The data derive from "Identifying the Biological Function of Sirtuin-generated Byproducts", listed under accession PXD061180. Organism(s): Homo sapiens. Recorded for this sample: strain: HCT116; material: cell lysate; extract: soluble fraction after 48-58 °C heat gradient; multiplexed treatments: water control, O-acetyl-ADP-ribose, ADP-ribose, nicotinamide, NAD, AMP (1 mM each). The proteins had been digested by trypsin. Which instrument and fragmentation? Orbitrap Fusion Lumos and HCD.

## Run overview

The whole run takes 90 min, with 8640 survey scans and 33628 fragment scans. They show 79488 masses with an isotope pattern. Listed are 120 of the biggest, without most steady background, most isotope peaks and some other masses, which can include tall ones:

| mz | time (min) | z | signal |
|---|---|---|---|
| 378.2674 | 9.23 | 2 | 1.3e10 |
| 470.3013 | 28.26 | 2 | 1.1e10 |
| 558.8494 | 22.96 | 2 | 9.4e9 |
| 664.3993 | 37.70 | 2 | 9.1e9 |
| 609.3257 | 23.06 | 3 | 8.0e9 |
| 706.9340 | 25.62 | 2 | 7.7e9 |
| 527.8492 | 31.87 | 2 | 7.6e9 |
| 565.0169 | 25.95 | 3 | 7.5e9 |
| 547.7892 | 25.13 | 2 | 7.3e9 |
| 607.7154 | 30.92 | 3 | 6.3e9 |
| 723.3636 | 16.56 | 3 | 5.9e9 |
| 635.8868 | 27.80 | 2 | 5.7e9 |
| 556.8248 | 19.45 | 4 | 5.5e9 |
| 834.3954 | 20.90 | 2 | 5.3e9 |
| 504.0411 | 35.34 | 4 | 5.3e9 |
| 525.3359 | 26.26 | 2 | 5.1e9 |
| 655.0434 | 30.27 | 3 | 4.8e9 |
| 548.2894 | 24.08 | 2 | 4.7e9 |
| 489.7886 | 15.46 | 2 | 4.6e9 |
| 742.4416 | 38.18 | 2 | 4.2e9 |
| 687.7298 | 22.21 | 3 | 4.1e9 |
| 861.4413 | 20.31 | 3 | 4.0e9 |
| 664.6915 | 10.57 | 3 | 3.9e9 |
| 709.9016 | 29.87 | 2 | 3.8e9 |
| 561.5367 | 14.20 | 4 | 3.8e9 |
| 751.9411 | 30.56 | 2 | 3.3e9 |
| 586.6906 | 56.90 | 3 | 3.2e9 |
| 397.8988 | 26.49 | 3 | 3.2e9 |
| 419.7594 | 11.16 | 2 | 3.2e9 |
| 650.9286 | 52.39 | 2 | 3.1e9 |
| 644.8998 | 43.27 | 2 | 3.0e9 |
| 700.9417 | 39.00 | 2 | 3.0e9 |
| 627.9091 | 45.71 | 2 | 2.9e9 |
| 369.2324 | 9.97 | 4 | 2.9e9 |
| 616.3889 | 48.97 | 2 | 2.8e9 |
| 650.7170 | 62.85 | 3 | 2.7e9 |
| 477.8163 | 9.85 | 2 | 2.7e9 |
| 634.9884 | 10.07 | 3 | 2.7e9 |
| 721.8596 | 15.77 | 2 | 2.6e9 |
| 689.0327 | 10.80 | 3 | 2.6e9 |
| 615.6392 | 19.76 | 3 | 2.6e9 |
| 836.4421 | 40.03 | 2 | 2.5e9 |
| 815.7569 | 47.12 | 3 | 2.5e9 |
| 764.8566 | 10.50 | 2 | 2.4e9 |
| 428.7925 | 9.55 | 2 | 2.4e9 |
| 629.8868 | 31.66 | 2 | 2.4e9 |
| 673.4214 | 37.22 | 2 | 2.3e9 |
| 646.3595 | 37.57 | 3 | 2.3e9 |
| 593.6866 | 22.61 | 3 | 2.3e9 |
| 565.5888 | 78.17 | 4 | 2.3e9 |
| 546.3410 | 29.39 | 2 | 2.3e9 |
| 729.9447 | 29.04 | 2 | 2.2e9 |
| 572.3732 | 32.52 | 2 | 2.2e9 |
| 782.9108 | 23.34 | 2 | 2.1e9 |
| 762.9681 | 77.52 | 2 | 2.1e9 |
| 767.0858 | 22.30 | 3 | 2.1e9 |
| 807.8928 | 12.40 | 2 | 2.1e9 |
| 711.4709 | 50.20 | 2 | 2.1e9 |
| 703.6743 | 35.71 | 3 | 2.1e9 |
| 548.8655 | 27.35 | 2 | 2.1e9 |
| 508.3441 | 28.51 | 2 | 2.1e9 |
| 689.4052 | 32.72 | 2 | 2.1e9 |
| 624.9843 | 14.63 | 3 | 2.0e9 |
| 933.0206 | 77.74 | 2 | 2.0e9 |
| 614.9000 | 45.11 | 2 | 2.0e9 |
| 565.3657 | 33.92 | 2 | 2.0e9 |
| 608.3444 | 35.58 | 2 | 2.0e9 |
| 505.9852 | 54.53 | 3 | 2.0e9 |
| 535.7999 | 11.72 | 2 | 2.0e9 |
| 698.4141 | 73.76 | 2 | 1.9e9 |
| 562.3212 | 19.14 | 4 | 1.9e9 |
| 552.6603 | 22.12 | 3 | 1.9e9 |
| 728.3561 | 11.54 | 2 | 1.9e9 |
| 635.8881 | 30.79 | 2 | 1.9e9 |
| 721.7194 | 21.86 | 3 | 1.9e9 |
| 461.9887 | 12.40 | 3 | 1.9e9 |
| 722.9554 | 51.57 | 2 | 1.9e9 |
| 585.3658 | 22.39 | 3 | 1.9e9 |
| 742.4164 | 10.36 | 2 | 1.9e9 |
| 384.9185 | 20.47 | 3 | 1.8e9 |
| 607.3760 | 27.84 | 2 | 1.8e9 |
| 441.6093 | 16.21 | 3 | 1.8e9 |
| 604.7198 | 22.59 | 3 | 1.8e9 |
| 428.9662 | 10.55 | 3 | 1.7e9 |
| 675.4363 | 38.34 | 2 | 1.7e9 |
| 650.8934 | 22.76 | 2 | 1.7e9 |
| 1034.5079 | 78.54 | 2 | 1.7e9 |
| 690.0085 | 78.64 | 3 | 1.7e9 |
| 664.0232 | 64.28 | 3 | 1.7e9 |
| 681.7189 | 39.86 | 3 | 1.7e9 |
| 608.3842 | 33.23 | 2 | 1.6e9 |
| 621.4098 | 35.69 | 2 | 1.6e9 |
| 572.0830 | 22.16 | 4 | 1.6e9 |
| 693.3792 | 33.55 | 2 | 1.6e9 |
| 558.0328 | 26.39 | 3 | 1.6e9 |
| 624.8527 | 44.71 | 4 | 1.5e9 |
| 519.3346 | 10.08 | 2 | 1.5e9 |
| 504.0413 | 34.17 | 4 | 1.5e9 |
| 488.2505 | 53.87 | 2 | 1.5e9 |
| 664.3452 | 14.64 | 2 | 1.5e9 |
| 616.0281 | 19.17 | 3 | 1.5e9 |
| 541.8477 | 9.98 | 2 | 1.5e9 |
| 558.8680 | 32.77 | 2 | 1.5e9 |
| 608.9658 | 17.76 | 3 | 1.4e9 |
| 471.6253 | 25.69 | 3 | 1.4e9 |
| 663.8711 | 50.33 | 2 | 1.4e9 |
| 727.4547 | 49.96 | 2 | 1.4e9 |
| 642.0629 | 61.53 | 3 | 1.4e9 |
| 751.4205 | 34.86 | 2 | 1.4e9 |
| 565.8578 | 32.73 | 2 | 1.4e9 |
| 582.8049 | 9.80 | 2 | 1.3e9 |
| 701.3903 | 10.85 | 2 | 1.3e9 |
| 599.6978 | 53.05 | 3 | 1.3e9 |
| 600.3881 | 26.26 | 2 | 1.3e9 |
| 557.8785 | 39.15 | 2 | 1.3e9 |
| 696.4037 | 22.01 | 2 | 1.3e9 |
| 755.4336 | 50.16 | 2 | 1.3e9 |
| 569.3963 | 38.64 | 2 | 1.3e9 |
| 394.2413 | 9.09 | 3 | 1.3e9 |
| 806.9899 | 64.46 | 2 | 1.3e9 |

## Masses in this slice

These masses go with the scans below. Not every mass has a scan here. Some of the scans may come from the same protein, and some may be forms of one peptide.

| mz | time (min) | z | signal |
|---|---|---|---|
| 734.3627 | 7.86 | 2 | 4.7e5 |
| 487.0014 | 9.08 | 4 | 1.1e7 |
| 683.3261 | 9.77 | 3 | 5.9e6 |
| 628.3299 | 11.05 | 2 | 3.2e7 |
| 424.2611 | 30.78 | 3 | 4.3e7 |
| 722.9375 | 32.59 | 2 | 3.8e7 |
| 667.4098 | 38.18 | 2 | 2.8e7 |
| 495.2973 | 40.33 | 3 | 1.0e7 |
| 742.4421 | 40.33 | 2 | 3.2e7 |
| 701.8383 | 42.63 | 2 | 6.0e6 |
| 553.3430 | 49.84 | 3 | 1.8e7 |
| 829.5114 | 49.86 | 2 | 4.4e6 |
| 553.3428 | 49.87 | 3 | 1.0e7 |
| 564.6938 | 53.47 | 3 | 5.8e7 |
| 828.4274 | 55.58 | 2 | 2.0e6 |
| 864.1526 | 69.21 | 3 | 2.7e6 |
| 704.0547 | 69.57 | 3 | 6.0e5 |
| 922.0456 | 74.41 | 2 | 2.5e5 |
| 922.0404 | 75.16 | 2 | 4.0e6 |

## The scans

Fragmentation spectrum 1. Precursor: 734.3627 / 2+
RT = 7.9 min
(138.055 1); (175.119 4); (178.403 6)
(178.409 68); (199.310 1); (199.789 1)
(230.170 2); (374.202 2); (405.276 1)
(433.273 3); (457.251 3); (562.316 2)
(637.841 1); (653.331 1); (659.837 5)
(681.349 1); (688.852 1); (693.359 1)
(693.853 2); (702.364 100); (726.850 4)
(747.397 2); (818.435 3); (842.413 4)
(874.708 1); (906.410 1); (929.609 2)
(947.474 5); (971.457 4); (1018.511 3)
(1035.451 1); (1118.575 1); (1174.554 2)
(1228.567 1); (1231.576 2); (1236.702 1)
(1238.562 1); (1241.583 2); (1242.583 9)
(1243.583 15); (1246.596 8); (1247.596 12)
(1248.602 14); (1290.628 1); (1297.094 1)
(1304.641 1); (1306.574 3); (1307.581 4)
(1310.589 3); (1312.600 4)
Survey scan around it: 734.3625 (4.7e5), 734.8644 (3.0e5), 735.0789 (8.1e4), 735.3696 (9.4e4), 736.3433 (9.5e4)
Candidate sequences:
  [+304.2071]-QEGGAAEAQM[+15.9949]R: 90%
From: TNFAIP3-interacting protein 2 (TNIP2, Q8NFZ5)
Annotated peaks: 175.119 (y1), 906.410 (y9), 1035.451 (y10), 433.273 (b1), 562.316 (b2), 747.397 (b5), 818.435 (b6), 947.474 (b7), 1018.511 (b8), 457.251 (y4-CH4SO), 842.413 (y9-CH4SO), 971.457 (y10-CH4SO), 405.276 (a1), 702.364 (parent-CH4SO 2+)

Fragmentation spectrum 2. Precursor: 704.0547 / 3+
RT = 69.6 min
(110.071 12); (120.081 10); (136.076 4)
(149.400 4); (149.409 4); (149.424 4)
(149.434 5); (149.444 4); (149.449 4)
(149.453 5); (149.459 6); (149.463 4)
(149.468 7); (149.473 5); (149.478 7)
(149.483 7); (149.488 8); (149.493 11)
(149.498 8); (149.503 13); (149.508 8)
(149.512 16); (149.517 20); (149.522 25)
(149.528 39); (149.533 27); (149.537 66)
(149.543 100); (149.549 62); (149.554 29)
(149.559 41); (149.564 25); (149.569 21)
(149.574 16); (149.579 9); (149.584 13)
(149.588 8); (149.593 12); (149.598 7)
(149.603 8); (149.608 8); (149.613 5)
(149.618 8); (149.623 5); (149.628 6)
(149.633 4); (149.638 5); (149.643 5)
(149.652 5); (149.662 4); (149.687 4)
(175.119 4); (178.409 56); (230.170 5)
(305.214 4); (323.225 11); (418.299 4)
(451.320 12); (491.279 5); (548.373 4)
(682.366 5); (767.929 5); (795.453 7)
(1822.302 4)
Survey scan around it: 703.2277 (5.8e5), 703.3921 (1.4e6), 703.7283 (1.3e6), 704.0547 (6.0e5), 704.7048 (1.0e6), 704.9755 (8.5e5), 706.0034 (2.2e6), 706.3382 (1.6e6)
Candidate sequences: unidentified

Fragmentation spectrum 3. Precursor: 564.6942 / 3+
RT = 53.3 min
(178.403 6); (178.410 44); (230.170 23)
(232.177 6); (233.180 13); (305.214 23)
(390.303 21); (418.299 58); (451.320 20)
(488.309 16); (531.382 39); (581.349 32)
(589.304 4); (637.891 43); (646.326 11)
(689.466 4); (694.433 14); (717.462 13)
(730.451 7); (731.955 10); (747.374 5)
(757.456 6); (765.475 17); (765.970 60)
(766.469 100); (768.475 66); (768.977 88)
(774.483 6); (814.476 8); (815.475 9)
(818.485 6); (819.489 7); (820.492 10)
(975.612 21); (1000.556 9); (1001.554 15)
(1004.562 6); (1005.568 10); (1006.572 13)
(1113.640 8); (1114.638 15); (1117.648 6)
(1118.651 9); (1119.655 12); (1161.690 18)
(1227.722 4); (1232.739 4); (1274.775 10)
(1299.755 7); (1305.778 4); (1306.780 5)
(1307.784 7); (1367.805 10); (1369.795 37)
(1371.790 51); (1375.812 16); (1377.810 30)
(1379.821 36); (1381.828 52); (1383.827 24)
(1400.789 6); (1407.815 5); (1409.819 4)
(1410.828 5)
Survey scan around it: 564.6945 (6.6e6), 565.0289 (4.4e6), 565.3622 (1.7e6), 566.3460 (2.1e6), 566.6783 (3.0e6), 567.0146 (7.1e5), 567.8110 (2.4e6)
Candidate sequences: none found

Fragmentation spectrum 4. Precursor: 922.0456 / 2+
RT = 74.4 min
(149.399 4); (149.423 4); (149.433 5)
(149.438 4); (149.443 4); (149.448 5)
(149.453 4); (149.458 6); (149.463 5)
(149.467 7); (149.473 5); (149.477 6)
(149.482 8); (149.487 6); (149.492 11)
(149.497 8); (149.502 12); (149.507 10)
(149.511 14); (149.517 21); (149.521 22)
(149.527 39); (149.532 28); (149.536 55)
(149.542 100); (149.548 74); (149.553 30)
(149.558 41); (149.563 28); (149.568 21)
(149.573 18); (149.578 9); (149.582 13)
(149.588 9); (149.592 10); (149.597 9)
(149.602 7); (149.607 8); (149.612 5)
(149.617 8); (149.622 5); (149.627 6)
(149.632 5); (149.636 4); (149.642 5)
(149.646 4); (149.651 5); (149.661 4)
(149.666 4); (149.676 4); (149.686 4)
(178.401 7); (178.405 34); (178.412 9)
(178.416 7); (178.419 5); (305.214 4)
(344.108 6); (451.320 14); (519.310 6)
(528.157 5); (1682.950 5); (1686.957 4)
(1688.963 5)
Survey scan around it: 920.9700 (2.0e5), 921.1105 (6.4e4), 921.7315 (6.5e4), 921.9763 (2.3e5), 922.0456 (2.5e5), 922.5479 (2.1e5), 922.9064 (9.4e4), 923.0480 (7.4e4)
Candidate sequences: unassigned

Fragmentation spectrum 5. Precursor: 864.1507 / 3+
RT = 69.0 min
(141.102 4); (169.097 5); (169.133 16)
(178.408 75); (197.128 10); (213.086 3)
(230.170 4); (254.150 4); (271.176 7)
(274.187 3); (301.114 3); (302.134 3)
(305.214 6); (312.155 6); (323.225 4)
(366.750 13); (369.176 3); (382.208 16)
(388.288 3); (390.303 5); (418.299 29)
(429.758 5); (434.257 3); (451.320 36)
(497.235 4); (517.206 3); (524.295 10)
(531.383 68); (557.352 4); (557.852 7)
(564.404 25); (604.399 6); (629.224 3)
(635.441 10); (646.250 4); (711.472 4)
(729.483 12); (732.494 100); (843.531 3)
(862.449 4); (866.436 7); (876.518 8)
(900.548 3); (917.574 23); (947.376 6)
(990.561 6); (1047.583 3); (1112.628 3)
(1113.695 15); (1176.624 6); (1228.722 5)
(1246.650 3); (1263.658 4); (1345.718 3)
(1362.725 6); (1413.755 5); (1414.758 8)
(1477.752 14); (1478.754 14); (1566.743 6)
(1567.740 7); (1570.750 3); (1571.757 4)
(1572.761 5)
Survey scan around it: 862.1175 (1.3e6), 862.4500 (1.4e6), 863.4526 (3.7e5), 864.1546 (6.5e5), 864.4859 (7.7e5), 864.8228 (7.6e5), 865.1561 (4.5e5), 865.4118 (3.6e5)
Candidate sequences:
  [+304.2071]-ILPTM[+15.9949]NGESVDPVGQPALK[+304.2071]: 99%
From: Activator of 90 kDa heat shock protein ATPase homolog 1 (AHSA1, O95433)
Annotated peaks: 451.320 (y1), 564.404 (y2), 635.441 (y3), 732.494 (y4), 366.750 (y4 2+), 917.574 (y6), 1113.695 (y8), 557.352 (y8 2+), 1228.722 (y9), 418.299 (b1), 531.383 (b2), 729.483 (b4), 876.518 (b5), 990.561 (b6), 1047.583 (b7), 1176.624 (b8), 1263.658 (b9), 1362.725 (b10), 1477.752 (b11), 843.531 (y5-NH3), 900.548 (y6-NH3), 711.472 (b4-H2O), 1112.628 (b8-CH4SO), 1413.755 (b11-CH4SO), 390.303 (a1), 141.102 (internal PA-CO), 169.097 (internal PA), 169.133 (internal PV-CO), 197.128 (internal PV), 213.086 (internal DP), 254.150 (internal PVG), 301.114 (internal NGE), 302.134 (internal SVD), 312.155 (internal VDP), 369.176 (internal DPVG), 382.208 (internal PVGQ), 517.206 (internal PTM[+15.9949]NG), 646.250 (internal PTM[+15.9949]NGE), 305.214 (tag ion), 1414.758 (b11-CH4SO isotope), 1478.754 (b11 isotope)

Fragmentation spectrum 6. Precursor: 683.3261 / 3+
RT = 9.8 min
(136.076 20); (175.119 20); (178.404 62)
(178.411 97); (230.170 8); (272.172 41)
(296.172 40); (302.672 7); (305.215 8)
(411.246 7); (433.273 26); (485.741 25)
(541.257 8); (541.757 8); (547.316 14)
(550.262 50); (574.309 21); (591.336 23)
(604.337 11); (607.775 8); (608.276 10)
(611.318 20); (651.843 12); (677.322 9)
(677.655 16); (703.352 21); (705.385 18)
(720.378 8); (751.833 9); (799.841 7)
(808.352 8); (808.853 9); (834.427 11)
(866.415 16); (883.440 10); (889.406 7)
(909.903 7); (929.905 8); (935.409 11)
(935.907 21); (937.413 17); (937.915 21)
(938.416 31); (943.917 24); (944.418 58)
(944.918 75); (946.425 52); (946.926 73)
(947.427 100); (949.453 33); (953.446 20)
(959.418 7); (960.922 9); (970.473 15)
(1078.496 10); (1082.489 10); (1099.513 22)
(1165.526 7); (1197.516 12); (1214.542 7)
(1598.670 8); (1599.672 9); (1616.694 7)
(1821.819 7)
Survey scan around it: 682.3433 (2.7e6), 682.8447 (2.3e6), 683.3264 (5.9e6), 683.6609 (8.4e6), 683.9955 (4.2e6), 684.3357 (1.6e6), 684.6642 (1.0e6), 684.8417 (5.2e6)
Candidate sequences:
  [+304.2071]-QNGTEDESYEYRPR: 99%
From: Protein furry homolog-like (FRYL, O94915)
Annotated peaks: 175.119 (y1), 272.172 (y2), 591.336 (y4), 296.172 (y4 2+), 720.378 (y5), 883.440 (y6), 970.473 (y7), 485.741 (y7 2+), 1099.513 (y8), 550.262 (y8 2+), 1214.542 (y9), 607.775 (y9 2+), 808.352 (y13 2+), 433.273 (b1), 547.316 (b2), 604.337 (b3), 705.385 (b4), 834.427 (b5), 949.453 (b6), 1078.496 (b7), 1165.526 (b8), 411.246 (y3-NH3), 574.309 (y4-NH3), 703.352 (y5-NH3), 866.415 (y6-NH3), 953.446 (y7-NH3), 1082.489 (y8-NH3), 541.257 (y8-H2O 2+), 1197.516 (y9-NH3), 1598.670 (y13-NH3), 799.841 (y13-NH3 2+), 677.322 (parent-H2O 3+), 677.655 (parent-NH3 3+), 136.076 (imm. Y), 305.215 (tag ion), 541.757 (y8-H2O 2+ isotope), 608.276 (y9 2+ isotope), 808.853 (y13 2+ isotope), 1599.672 (y13-NH3 isotope)

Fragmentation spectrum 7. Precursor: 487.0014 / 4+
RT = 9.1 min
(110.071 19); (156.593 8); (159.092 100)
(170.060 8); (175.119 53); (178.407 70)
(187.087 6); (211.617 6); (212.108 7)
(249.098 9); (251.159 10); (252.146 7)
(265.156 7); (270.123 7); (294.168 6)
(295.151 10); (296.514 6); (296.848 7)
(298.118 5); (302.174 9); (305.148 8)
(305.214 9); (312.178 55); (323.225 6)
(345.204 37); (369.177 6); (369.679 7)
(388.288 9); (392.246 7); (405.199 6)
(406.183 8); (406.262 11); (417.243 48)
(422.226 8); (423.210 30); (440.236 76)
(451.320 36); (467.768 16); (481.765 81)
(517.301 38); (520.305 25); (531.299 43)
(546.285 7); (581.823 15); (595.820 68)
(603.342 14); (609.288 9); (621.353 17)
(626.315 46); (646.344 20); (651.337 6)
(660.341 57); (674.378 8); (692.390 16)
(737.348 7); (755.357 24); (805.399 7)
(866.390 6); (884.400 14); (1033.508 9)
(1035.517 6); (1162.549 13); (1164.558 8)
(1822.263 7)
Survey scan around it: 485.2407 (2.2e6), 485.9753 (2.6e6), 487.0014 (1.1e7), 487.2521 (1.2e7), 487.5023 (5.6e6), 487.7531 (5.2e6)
Candidate sequences:
  RK[+304.2071]EDEVEEWQHR: 99%
From: Ezrin (EZR, P15311)
Annotated peaks: 175.119 (y1), 312.178 (y2), 156.593 (y2 2+), 440.236 (y3), 626.315 (y4), 755.357 (y5), 884.400 (y6), 417.243 (b4 2+), 481.765 (b5 2+), 531.299 (b6 2+), 595.820 (b7 2+), 660.341 (b8 2+), 294.168 (y2-H2O), 295.151 (y2-NH3), 422.226 (y3-H2O), 423.210 (y3-NH3), 212.108 (y3-NH3 2+), 609.288 (y4-NH3), 305.148 (y4-NH3 2+), 737.348 (y5-H2O), 369.177 (y5-H2O 2+), 866.390 (y6-H2O), 651.337 (b8-H2O 2+), 110.071 (imm. H), 159.092 (imm. W), 305.214 (tag ion)

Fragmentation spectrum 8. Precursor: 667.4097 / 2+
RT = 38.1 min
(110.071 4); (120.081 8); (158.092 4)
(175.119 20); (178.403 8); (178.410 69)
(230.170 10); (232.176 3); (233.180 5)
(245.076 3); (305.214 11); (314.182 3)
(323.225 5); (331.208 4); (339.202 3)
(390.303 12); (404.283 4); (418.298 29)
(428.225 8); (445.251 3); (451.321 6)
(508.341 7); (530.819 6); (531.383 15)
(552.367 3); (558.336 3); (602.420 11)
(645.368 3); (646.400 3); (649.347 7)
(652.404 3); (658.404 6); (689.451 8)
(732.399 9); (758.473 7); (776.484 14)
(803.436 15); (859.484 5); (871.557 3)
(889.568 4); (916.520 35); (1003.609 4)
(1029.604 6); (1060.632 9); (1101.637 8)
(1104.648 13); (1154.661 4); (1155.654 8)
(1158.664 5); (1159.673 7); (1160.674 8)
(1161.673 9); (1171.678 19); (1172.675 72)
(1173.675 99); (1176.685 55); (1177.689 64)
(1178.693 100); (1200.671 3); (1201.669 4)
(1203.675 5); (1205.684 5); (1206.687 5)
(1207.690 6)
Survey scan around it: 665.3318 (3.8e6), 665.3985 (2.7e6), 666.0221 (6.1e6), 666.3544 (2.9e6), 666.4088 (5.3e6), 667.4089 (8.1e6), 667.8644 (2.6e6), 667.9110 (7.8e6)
Candidate sequences:
  [+304.2071]-LLASSINGVR: 99%
From: E3 ubiquitin-protein ligase TRIM32 (TRIM32, Q13049)
Annotated peaks: 175.119 (y1), 331.208 (y3), 445.251 (y4), 558.336 (y5), 645.368 (y6), 732.399 (y7), 803.436 (y8), 916.520 (y9), 418.298 (b1), 531.383 (b2), 602.420 (b3), 689.451 (b4), 776.484 (b5), 889.568 (b6), 1003.609 (b7), 1060.632 (b8), 158.092 (y1-NH3), 314.182 (y3-NH3), 428.225 (y4-NH3), 758.473 (b5-H2O), 871.557 (b6-H2O), 390.303 (a1), 658.404 (parent-H2O 2+), 305.214 (tag ion)

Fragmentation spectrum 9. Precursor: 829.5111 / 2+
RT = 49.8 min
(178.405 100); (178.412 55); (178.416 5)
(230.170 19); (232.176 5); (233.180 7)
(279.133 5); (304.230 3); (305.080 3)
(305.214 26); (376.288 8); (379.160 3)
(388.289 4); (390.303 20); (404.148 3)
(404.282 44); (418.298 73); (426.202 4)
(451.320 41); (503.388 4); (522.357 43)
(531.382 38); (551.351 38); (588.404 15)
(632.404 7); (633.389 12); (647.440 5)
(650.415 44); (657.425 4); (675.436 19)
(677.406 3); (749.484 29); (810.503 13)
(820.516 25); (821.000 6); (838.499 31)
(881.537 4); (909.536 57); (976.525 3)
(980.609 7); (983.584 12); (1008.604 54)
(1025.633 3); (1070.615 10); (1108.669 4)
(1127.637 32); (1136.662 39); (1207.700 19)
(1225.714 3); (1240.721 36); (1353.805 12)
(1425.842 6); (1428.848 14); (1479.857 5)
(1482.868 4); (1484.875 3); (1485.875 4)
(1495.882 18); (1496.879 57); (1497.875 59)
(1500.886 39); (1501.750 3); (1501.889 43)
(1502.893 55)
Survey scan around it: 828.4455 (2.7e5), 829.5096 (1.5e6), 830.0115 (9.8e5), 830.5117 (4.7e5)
Candidate sequences:
  [+304.2071]-LLGSYAVQAK[+304.2071]: 99%
From: Ezrin (EZR, P15311)
Annotated peaks: 451.320 (y1), 522.357 (y2), 650.415 (y3), 749.484 (y4), 820.516 (y5), 983.584 (y6), 1070.615 (y7), 1127.637 (y8), 1240.721 (y9), 418.298 (b1), 531.382 (b2), 588.404 (b3), 675.436 (b4), 838.499 (b5), 909.536 (b6), 1008.604 (b7), 1136.662 (b8), 1207.700 (b9), 632.404 (y3-H2O), 633.389 (y3-NH3), 657.425 (b4-H2O), 390.303 (a1), 503.388 (a2), 647.440 (a4), 810.503 (a5), 881.537 (a6), 980.609 (a7), 1108.669 (a8), 821.000 (parent-NH3 2+), 379.160 (internal GSYA), 305.214 (tag ion)

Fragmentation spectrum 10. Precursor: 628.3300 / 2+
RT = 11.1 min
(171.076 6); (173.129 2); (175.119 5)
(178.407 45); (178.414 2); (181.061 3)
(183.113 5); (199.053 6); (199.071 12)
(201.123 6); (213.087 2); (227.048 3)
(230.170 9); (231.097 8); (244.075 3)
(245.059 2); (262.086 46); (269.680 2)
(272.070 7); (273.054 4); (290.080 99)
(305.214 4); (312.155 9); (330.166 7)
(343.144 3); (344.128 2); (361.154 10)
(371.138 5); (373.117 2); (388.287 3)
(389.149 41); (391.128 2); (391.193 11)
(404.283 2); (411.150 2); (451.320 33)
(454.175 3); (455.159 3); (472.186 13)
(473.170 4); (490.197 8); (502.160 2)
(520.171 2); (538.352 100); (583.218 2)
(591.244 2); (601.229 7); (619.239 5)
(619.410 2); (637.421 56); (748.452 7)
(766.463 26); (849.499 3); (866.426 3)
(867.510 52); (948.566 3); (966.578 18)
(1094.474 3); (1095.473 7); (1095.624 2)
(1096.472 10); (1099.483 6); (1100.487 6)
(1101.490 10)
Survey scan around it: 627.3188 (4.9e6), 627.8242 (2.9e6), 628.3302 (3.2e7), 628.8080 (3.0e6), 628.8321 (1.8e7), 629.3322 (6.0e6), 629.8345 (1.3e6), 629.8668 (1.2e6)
Candidate sequences:
  C[+57.0215]EVTEVSK[+304.2071]: 99%
From: Activator of 90 kDa heat shock protein ATPase homolog 1 (AHSA1, O95433)
Annotated peaks: 451.320 (y1), 538.352 (y2), 637.421 (y3), 766.463 (y4), 867.510 (y5), 966.578 (y6), 1095.624 (y7), 290.080 (b2), 389.149 (b3), 490.197 (b4), 619.239 (b5), 619.410 (y3-H2O), 748.452 (y4-H2O), 849.499 (y5-H2O), 948.566 (y6-H2O), 272.070 (b2-H2O), 371.138 (b3-H2O), 472.186 (b4-H2O), 601.229 (b5-H2O), 262.086 (a2), 361.154 (a3), 591.244 (a5), 173.129 (internal VT-CO), 183.113 (internal VT-H2O), 201.123 (internal VT), 213.087 (internal TE-H2O), 231.097 (internal TE), 312.155 (internal EVT-H2O), 330.166 (internal EVT), 305.214 (tag ion)

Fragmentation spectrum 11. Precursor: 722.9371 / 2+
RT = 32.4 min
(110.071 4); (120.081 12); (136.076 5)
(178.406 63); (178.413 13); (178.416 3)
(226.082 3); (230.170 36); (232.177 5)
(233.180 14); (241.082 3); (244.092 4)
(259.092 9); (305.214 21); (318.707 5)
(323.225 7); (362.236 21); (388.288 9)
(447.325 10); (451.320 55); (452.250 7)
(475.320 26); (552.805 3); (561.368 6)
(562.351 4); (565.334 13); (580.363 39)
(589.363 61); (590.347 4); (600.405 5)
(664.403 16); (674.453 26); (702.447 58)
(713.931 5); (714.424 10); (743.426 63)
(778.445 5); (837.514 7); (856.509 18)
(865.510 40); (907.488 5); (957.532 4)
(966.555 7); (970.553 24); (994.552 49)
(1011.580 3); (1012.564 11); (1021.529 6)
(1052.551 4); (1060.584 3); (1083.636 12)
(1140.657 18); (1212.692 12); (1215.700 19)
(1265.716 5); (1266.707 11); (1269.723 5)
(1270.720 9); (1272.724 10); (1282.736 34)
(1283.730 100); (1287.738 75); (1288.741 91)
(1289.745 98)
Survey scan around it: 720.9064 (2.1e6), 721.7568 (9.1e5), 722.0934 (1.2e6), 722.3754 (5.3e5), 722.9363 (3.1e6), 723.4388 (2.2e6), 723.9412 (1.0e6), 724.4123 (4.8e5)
Candidate sequences:
  [+304.2071]-GLNIYEK[+304.2071]: 99%
From: Ezrin (EZR, P15311)
Annotated peaks: 451.320 (y1), 580.363 (y2), 743.426 (y3), 856.509 (y4), 970.553 (y5), 1083.636 (y6), 362.236 (b1), 475.320 (b2), 589.363 (b3), 702.447 (b4), 865.510 (b5), 994.552 (b6), 562.351 (y2-H2O), 447.325 (a2), 561.368 (a3), 674.453 (a4), 837.514 (a5), 966.555 (a6), 713.931 (parent-H2O 2+), 714.424 (parent-NH3 2+), 136.076 (imm. Y), 305.214 (tag ion)

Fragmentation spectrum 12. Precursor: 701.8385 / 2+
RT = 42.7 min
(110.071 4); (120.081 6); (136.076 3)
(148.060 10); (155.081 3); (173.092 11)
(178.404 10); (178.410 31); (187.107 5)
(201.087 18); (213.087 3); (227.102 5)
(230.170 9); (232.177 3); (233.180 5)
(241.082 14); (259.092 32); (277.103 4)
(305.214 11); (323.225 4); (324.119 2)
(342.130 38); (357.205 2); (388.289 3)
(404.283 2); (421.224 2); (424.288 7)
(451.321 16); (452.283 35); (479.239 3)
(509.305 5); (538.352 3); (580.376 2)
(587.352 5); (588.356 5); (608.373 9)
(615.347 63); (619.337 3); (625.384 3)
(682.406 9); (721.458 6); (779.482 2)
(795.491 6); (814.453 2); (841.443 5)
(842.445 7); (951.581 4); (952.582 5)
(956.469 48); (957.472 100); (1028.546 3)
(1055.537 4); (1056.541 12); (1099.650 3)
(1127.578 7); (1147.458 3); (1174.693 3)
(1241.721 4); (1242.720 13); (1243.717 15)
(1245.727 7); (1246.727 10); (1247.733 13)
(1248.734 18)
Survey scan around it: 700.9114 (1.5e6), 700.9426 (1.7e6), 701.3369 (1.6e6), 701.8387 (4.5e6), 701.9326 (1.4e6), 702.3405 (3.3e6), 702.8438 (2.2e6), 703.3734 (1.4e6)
Candidate sequences:
  [+304.2071]-FYPEDVAEE: 99%
From: Ezrin (EZR, P15311)
Annotated peaks: 148.060 (y1), 277.103 (y2), 452.283 (b1), 615.347 (b2), 841.443 (b4), 956.469 (b5), 1055.537 (b6), 259.092 (y2-H2O), 424.288 (a1), 587.352 (a2), 324.119 (internal PED-H2O), 342.130 (internal PED), 120.081 (imm. F), 136.076 (imm. Y), 305.214 (tag ion)

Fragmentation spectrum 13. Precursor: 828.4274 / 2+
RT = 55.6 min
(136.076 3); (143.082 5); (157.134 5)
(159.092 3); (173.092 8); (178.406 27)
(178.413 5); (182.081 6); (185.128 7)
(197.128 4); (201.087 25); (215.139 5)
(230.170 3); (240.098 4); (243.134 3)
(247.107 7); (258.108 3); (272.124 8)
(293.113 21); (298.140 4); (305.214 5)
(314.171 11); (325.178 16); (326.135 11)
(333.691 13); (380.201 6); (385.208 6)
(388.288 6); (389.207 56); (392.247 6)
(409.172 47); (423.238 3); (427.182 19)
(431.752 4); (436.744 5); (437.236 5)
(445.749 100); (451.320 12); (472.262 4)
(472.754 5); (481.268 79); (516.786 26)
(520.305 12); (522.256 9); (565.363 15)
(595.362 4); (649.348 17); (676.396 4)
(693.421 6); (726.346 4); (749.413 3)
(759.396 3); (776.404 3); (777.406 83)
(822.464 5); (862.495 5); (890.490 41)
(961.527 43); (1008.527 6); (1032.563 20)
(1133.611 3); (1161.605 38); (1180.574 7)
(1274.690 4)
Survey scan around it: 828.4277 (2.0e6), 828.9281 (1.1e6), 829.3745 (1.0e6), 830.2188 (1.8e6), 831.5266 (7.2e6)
Candidate sequences:
  [+304.2071]-SQEQLAAELAEY: 99%
From: Ezrin (EZR, P15311)
Annotated peaks: 182.081 (y1), 392.247 (b1), 520.305 (b2), 649.348 (b3), 777.406 (b4), 890.490 (b5), 961.527 (b6), 1032.563 (b7), 1161.605 (b8), 1274.690 (b9), 293.113 (y2-H2O), 759.396 (b4-H2O), 749.413 (a4), 862.495 (a5), 1133.611 (a8), 272.124 (internal AAE), 314.171 (internal AEL), 385.208 (internal LAAE), 136.076 (imm. Y), 305.214 (tag ion)

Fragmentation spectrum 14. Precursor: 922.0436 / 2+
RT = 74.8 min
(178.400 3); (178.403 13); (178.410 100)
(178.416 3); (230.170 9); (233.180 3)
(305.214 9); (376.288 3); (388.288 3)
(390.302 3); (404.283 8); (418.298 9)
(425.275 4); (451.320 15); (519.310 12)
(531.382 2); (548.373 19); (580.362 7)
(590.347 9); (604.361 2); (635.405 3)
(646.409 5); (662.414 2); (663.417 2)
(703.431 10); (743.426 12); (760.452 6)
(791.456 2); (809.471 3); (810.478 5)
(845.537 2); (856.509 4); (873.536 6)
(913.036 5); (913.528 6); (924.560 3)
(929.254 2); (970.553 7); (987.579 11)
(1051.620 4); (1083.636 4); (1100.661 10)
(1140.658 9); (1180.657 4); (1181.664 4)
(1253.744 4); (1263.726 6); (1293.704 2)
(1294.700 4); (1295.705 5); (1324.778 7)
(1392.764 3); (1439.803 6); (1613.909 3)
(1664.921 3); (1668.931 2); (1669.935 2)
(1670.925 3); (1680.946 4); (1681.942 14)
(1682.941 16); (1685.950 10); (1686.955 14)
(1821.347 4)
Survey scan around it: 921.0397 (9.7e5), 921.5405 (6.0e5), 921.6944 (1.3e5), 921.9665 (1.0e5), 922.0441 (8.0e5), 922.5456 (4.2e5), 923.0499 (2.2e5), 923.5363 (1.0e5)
Compared with scan 11, the neutral mass is about 398.21 Da heavier. The peaks in common include scan 11's y1, y2, y3, y4, y5 and y6. Shifted by that mass: scan 11's b1 to 760.452 (b5 here), b2 to 873.536 (b6 here), b3 to 987.579 (b7 here), b4 to 1100.661 (b8 here), b5 to 1263.726 (b9 here).
Candidate sequences:
  [+304.2071]-VDALGLNIYEK[+304.2071]: 99%
From: Ezrin (EZR, P15311)
Annotated peaks: 451.320 (y1), 580.362 (y2), 743.426 (y3), 856.509 (y4), 970.553 (y5), 1083.636 (y6), 1140.658 (y7), 1253.744 (y8), 1324.778 (y9), 1439.803 (y10), 404.283 (b1), 519.310 (b2), 590.347 (b3), 703.431 (b4), 760.452 (b5), 873.536 (b6), 987.579 (b7), 1100.661 (b8), 1263.726 (b9), 1392.764 (b10), 376.288 (a1), 845.537 (a6), 913.036 (parent-H2O 2+), 913.528 (parent-NH3 2+), 305.214 (tag ion)

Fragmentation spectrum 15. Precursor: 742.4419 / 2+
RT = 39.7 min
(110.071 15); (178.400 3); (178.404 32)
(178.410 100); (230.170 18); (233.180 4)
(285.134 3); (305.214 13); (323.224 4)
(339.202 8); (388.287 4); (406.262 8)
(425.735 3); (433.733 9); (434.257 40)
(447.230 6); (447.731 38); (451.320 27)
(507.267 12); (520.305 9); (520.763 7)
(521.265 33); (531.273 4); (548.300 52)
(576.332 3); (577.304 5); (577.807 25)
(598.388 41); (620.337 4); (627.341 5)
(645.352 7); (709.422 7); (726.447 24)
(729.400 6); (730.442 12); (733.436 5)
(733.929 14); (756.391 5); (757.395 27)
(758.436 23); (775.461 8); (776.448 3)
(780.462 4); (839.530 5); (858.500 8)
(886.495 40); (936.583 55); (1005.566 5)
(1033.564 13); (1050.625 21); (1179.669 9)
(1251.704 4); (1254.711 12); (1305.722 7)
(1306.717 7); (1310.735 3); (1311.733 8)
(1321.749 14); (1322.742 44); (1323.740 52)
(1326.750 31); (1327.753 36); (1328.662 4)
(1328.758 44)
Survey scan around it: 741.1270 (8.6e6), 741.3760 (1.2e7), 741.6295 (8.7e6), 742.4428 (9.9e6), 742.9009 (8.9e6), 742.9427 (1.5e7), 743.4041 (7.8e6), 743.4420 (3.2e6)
Candidate sequences:
  [+304.2071]-ENPLQFK[+304.2071]: 99%
From: Ezrin (EZR, P15311) (or a close relative)
Annotated peaks: 451.320 (y1), 598.388 (y2), 726.447 (y3), 839.530 (y4), 936.583 (y5), 1050.625 (y6), 434.257 (b1), 548.300 (b2), 645.352 (b3), 758.436 (b4), 886.495 (b5), 1033.564 (b6), 709.422 (y3-NH3), 531.273 (b2-NH3), 627.341 (b3-H2O), 406.262 (a1), 520.305 (a2), 730.442 (a4), 858.500 (a5), 1005.566 (a6), 733.436 (parent-H2O 2+), 733.929 (parent-NH3 2+), 339.202 (internal PLQ), 305.214 (tag ion)

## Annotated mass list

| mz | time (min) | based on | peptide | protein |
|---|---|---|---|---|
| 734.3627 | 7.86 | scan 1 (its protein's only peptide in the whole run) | [+304.2071]-QEGGAAEAQM[+15.9949]R | TNIP2 (rests on one peptide) |
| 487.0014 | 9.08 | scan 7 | RK[+304.2071]EDEVEEWQHR | EZR |
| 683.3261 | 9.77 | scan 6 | [+304.2071]-QNGTEDESYEYRPR | FRYL |
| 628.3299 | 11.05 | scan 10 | C[+57.0215]EVTEVSK[+304.2071] | AHSA1 |
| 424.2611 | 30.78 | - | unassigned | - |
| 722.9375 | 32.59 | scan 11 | [+304.2071]-GLNIYEK[+304.2071] | EZR |
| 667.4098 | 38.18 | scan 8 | [+304.2071]-LLASSINGVR | TRIM32 |
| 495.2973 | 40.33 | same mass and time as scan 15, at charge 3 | [+304.2071]-ENPLQFK[+304.2071] | EZR (or a close relative) |
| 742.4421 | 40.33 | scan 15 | [+304.2071]-ENPLQFK[+304.2071] | EZR (or a close relative) |
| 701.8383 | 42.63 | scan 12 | [+304.2071]-FYPEDVAEE | EZR |
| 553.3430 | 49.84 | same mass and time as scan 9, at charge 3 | [+304.2071]-LLGSYAVQAK[+304.2071] | EZR |
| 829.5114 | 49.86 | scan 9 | [+304.2071]-LLGSYAVQAK[+304.2071] | EZR |
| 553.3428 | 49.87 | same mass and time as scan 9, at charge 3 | [+304.2071]-LLGSYAVQAK[+304.2071] | EZR |
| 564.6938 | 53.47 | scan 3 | unassigned | - |
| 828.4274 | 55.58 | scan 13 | [+304.2071]-SQEQLAAELAEY | EZR |
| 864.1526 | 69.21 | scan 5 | [+304.2071]-ILPTM[+15.9949]NGESVDPVGQPALK[+304.2071] | AHSA1 |
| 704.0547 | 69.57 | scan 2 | unassigned | - |
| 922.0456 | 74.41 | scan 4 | unassigned | - |
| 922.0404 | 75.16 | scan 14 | [+304.2071]-VDALGLNIYEK[+304.2071] | EZR |

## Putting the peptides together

- Scans 5 and 10: 2 peptides of Activator of 90 kDa heat shock protein ATPase homolog 1 (AHSA1, O95433). These scans cover residues 56-63 and 164-182 of its 338 residues.
- Scans 7, 9, 11, 12, 13, 14 and 15: 7 peptides of Ezrin (EZR, P15311). These scans cover residues 73-79, 84-92, 124-133, 220-230, 413-424 and 437-448 of its 586 residues. 1 of the peptides could also come from a close relative.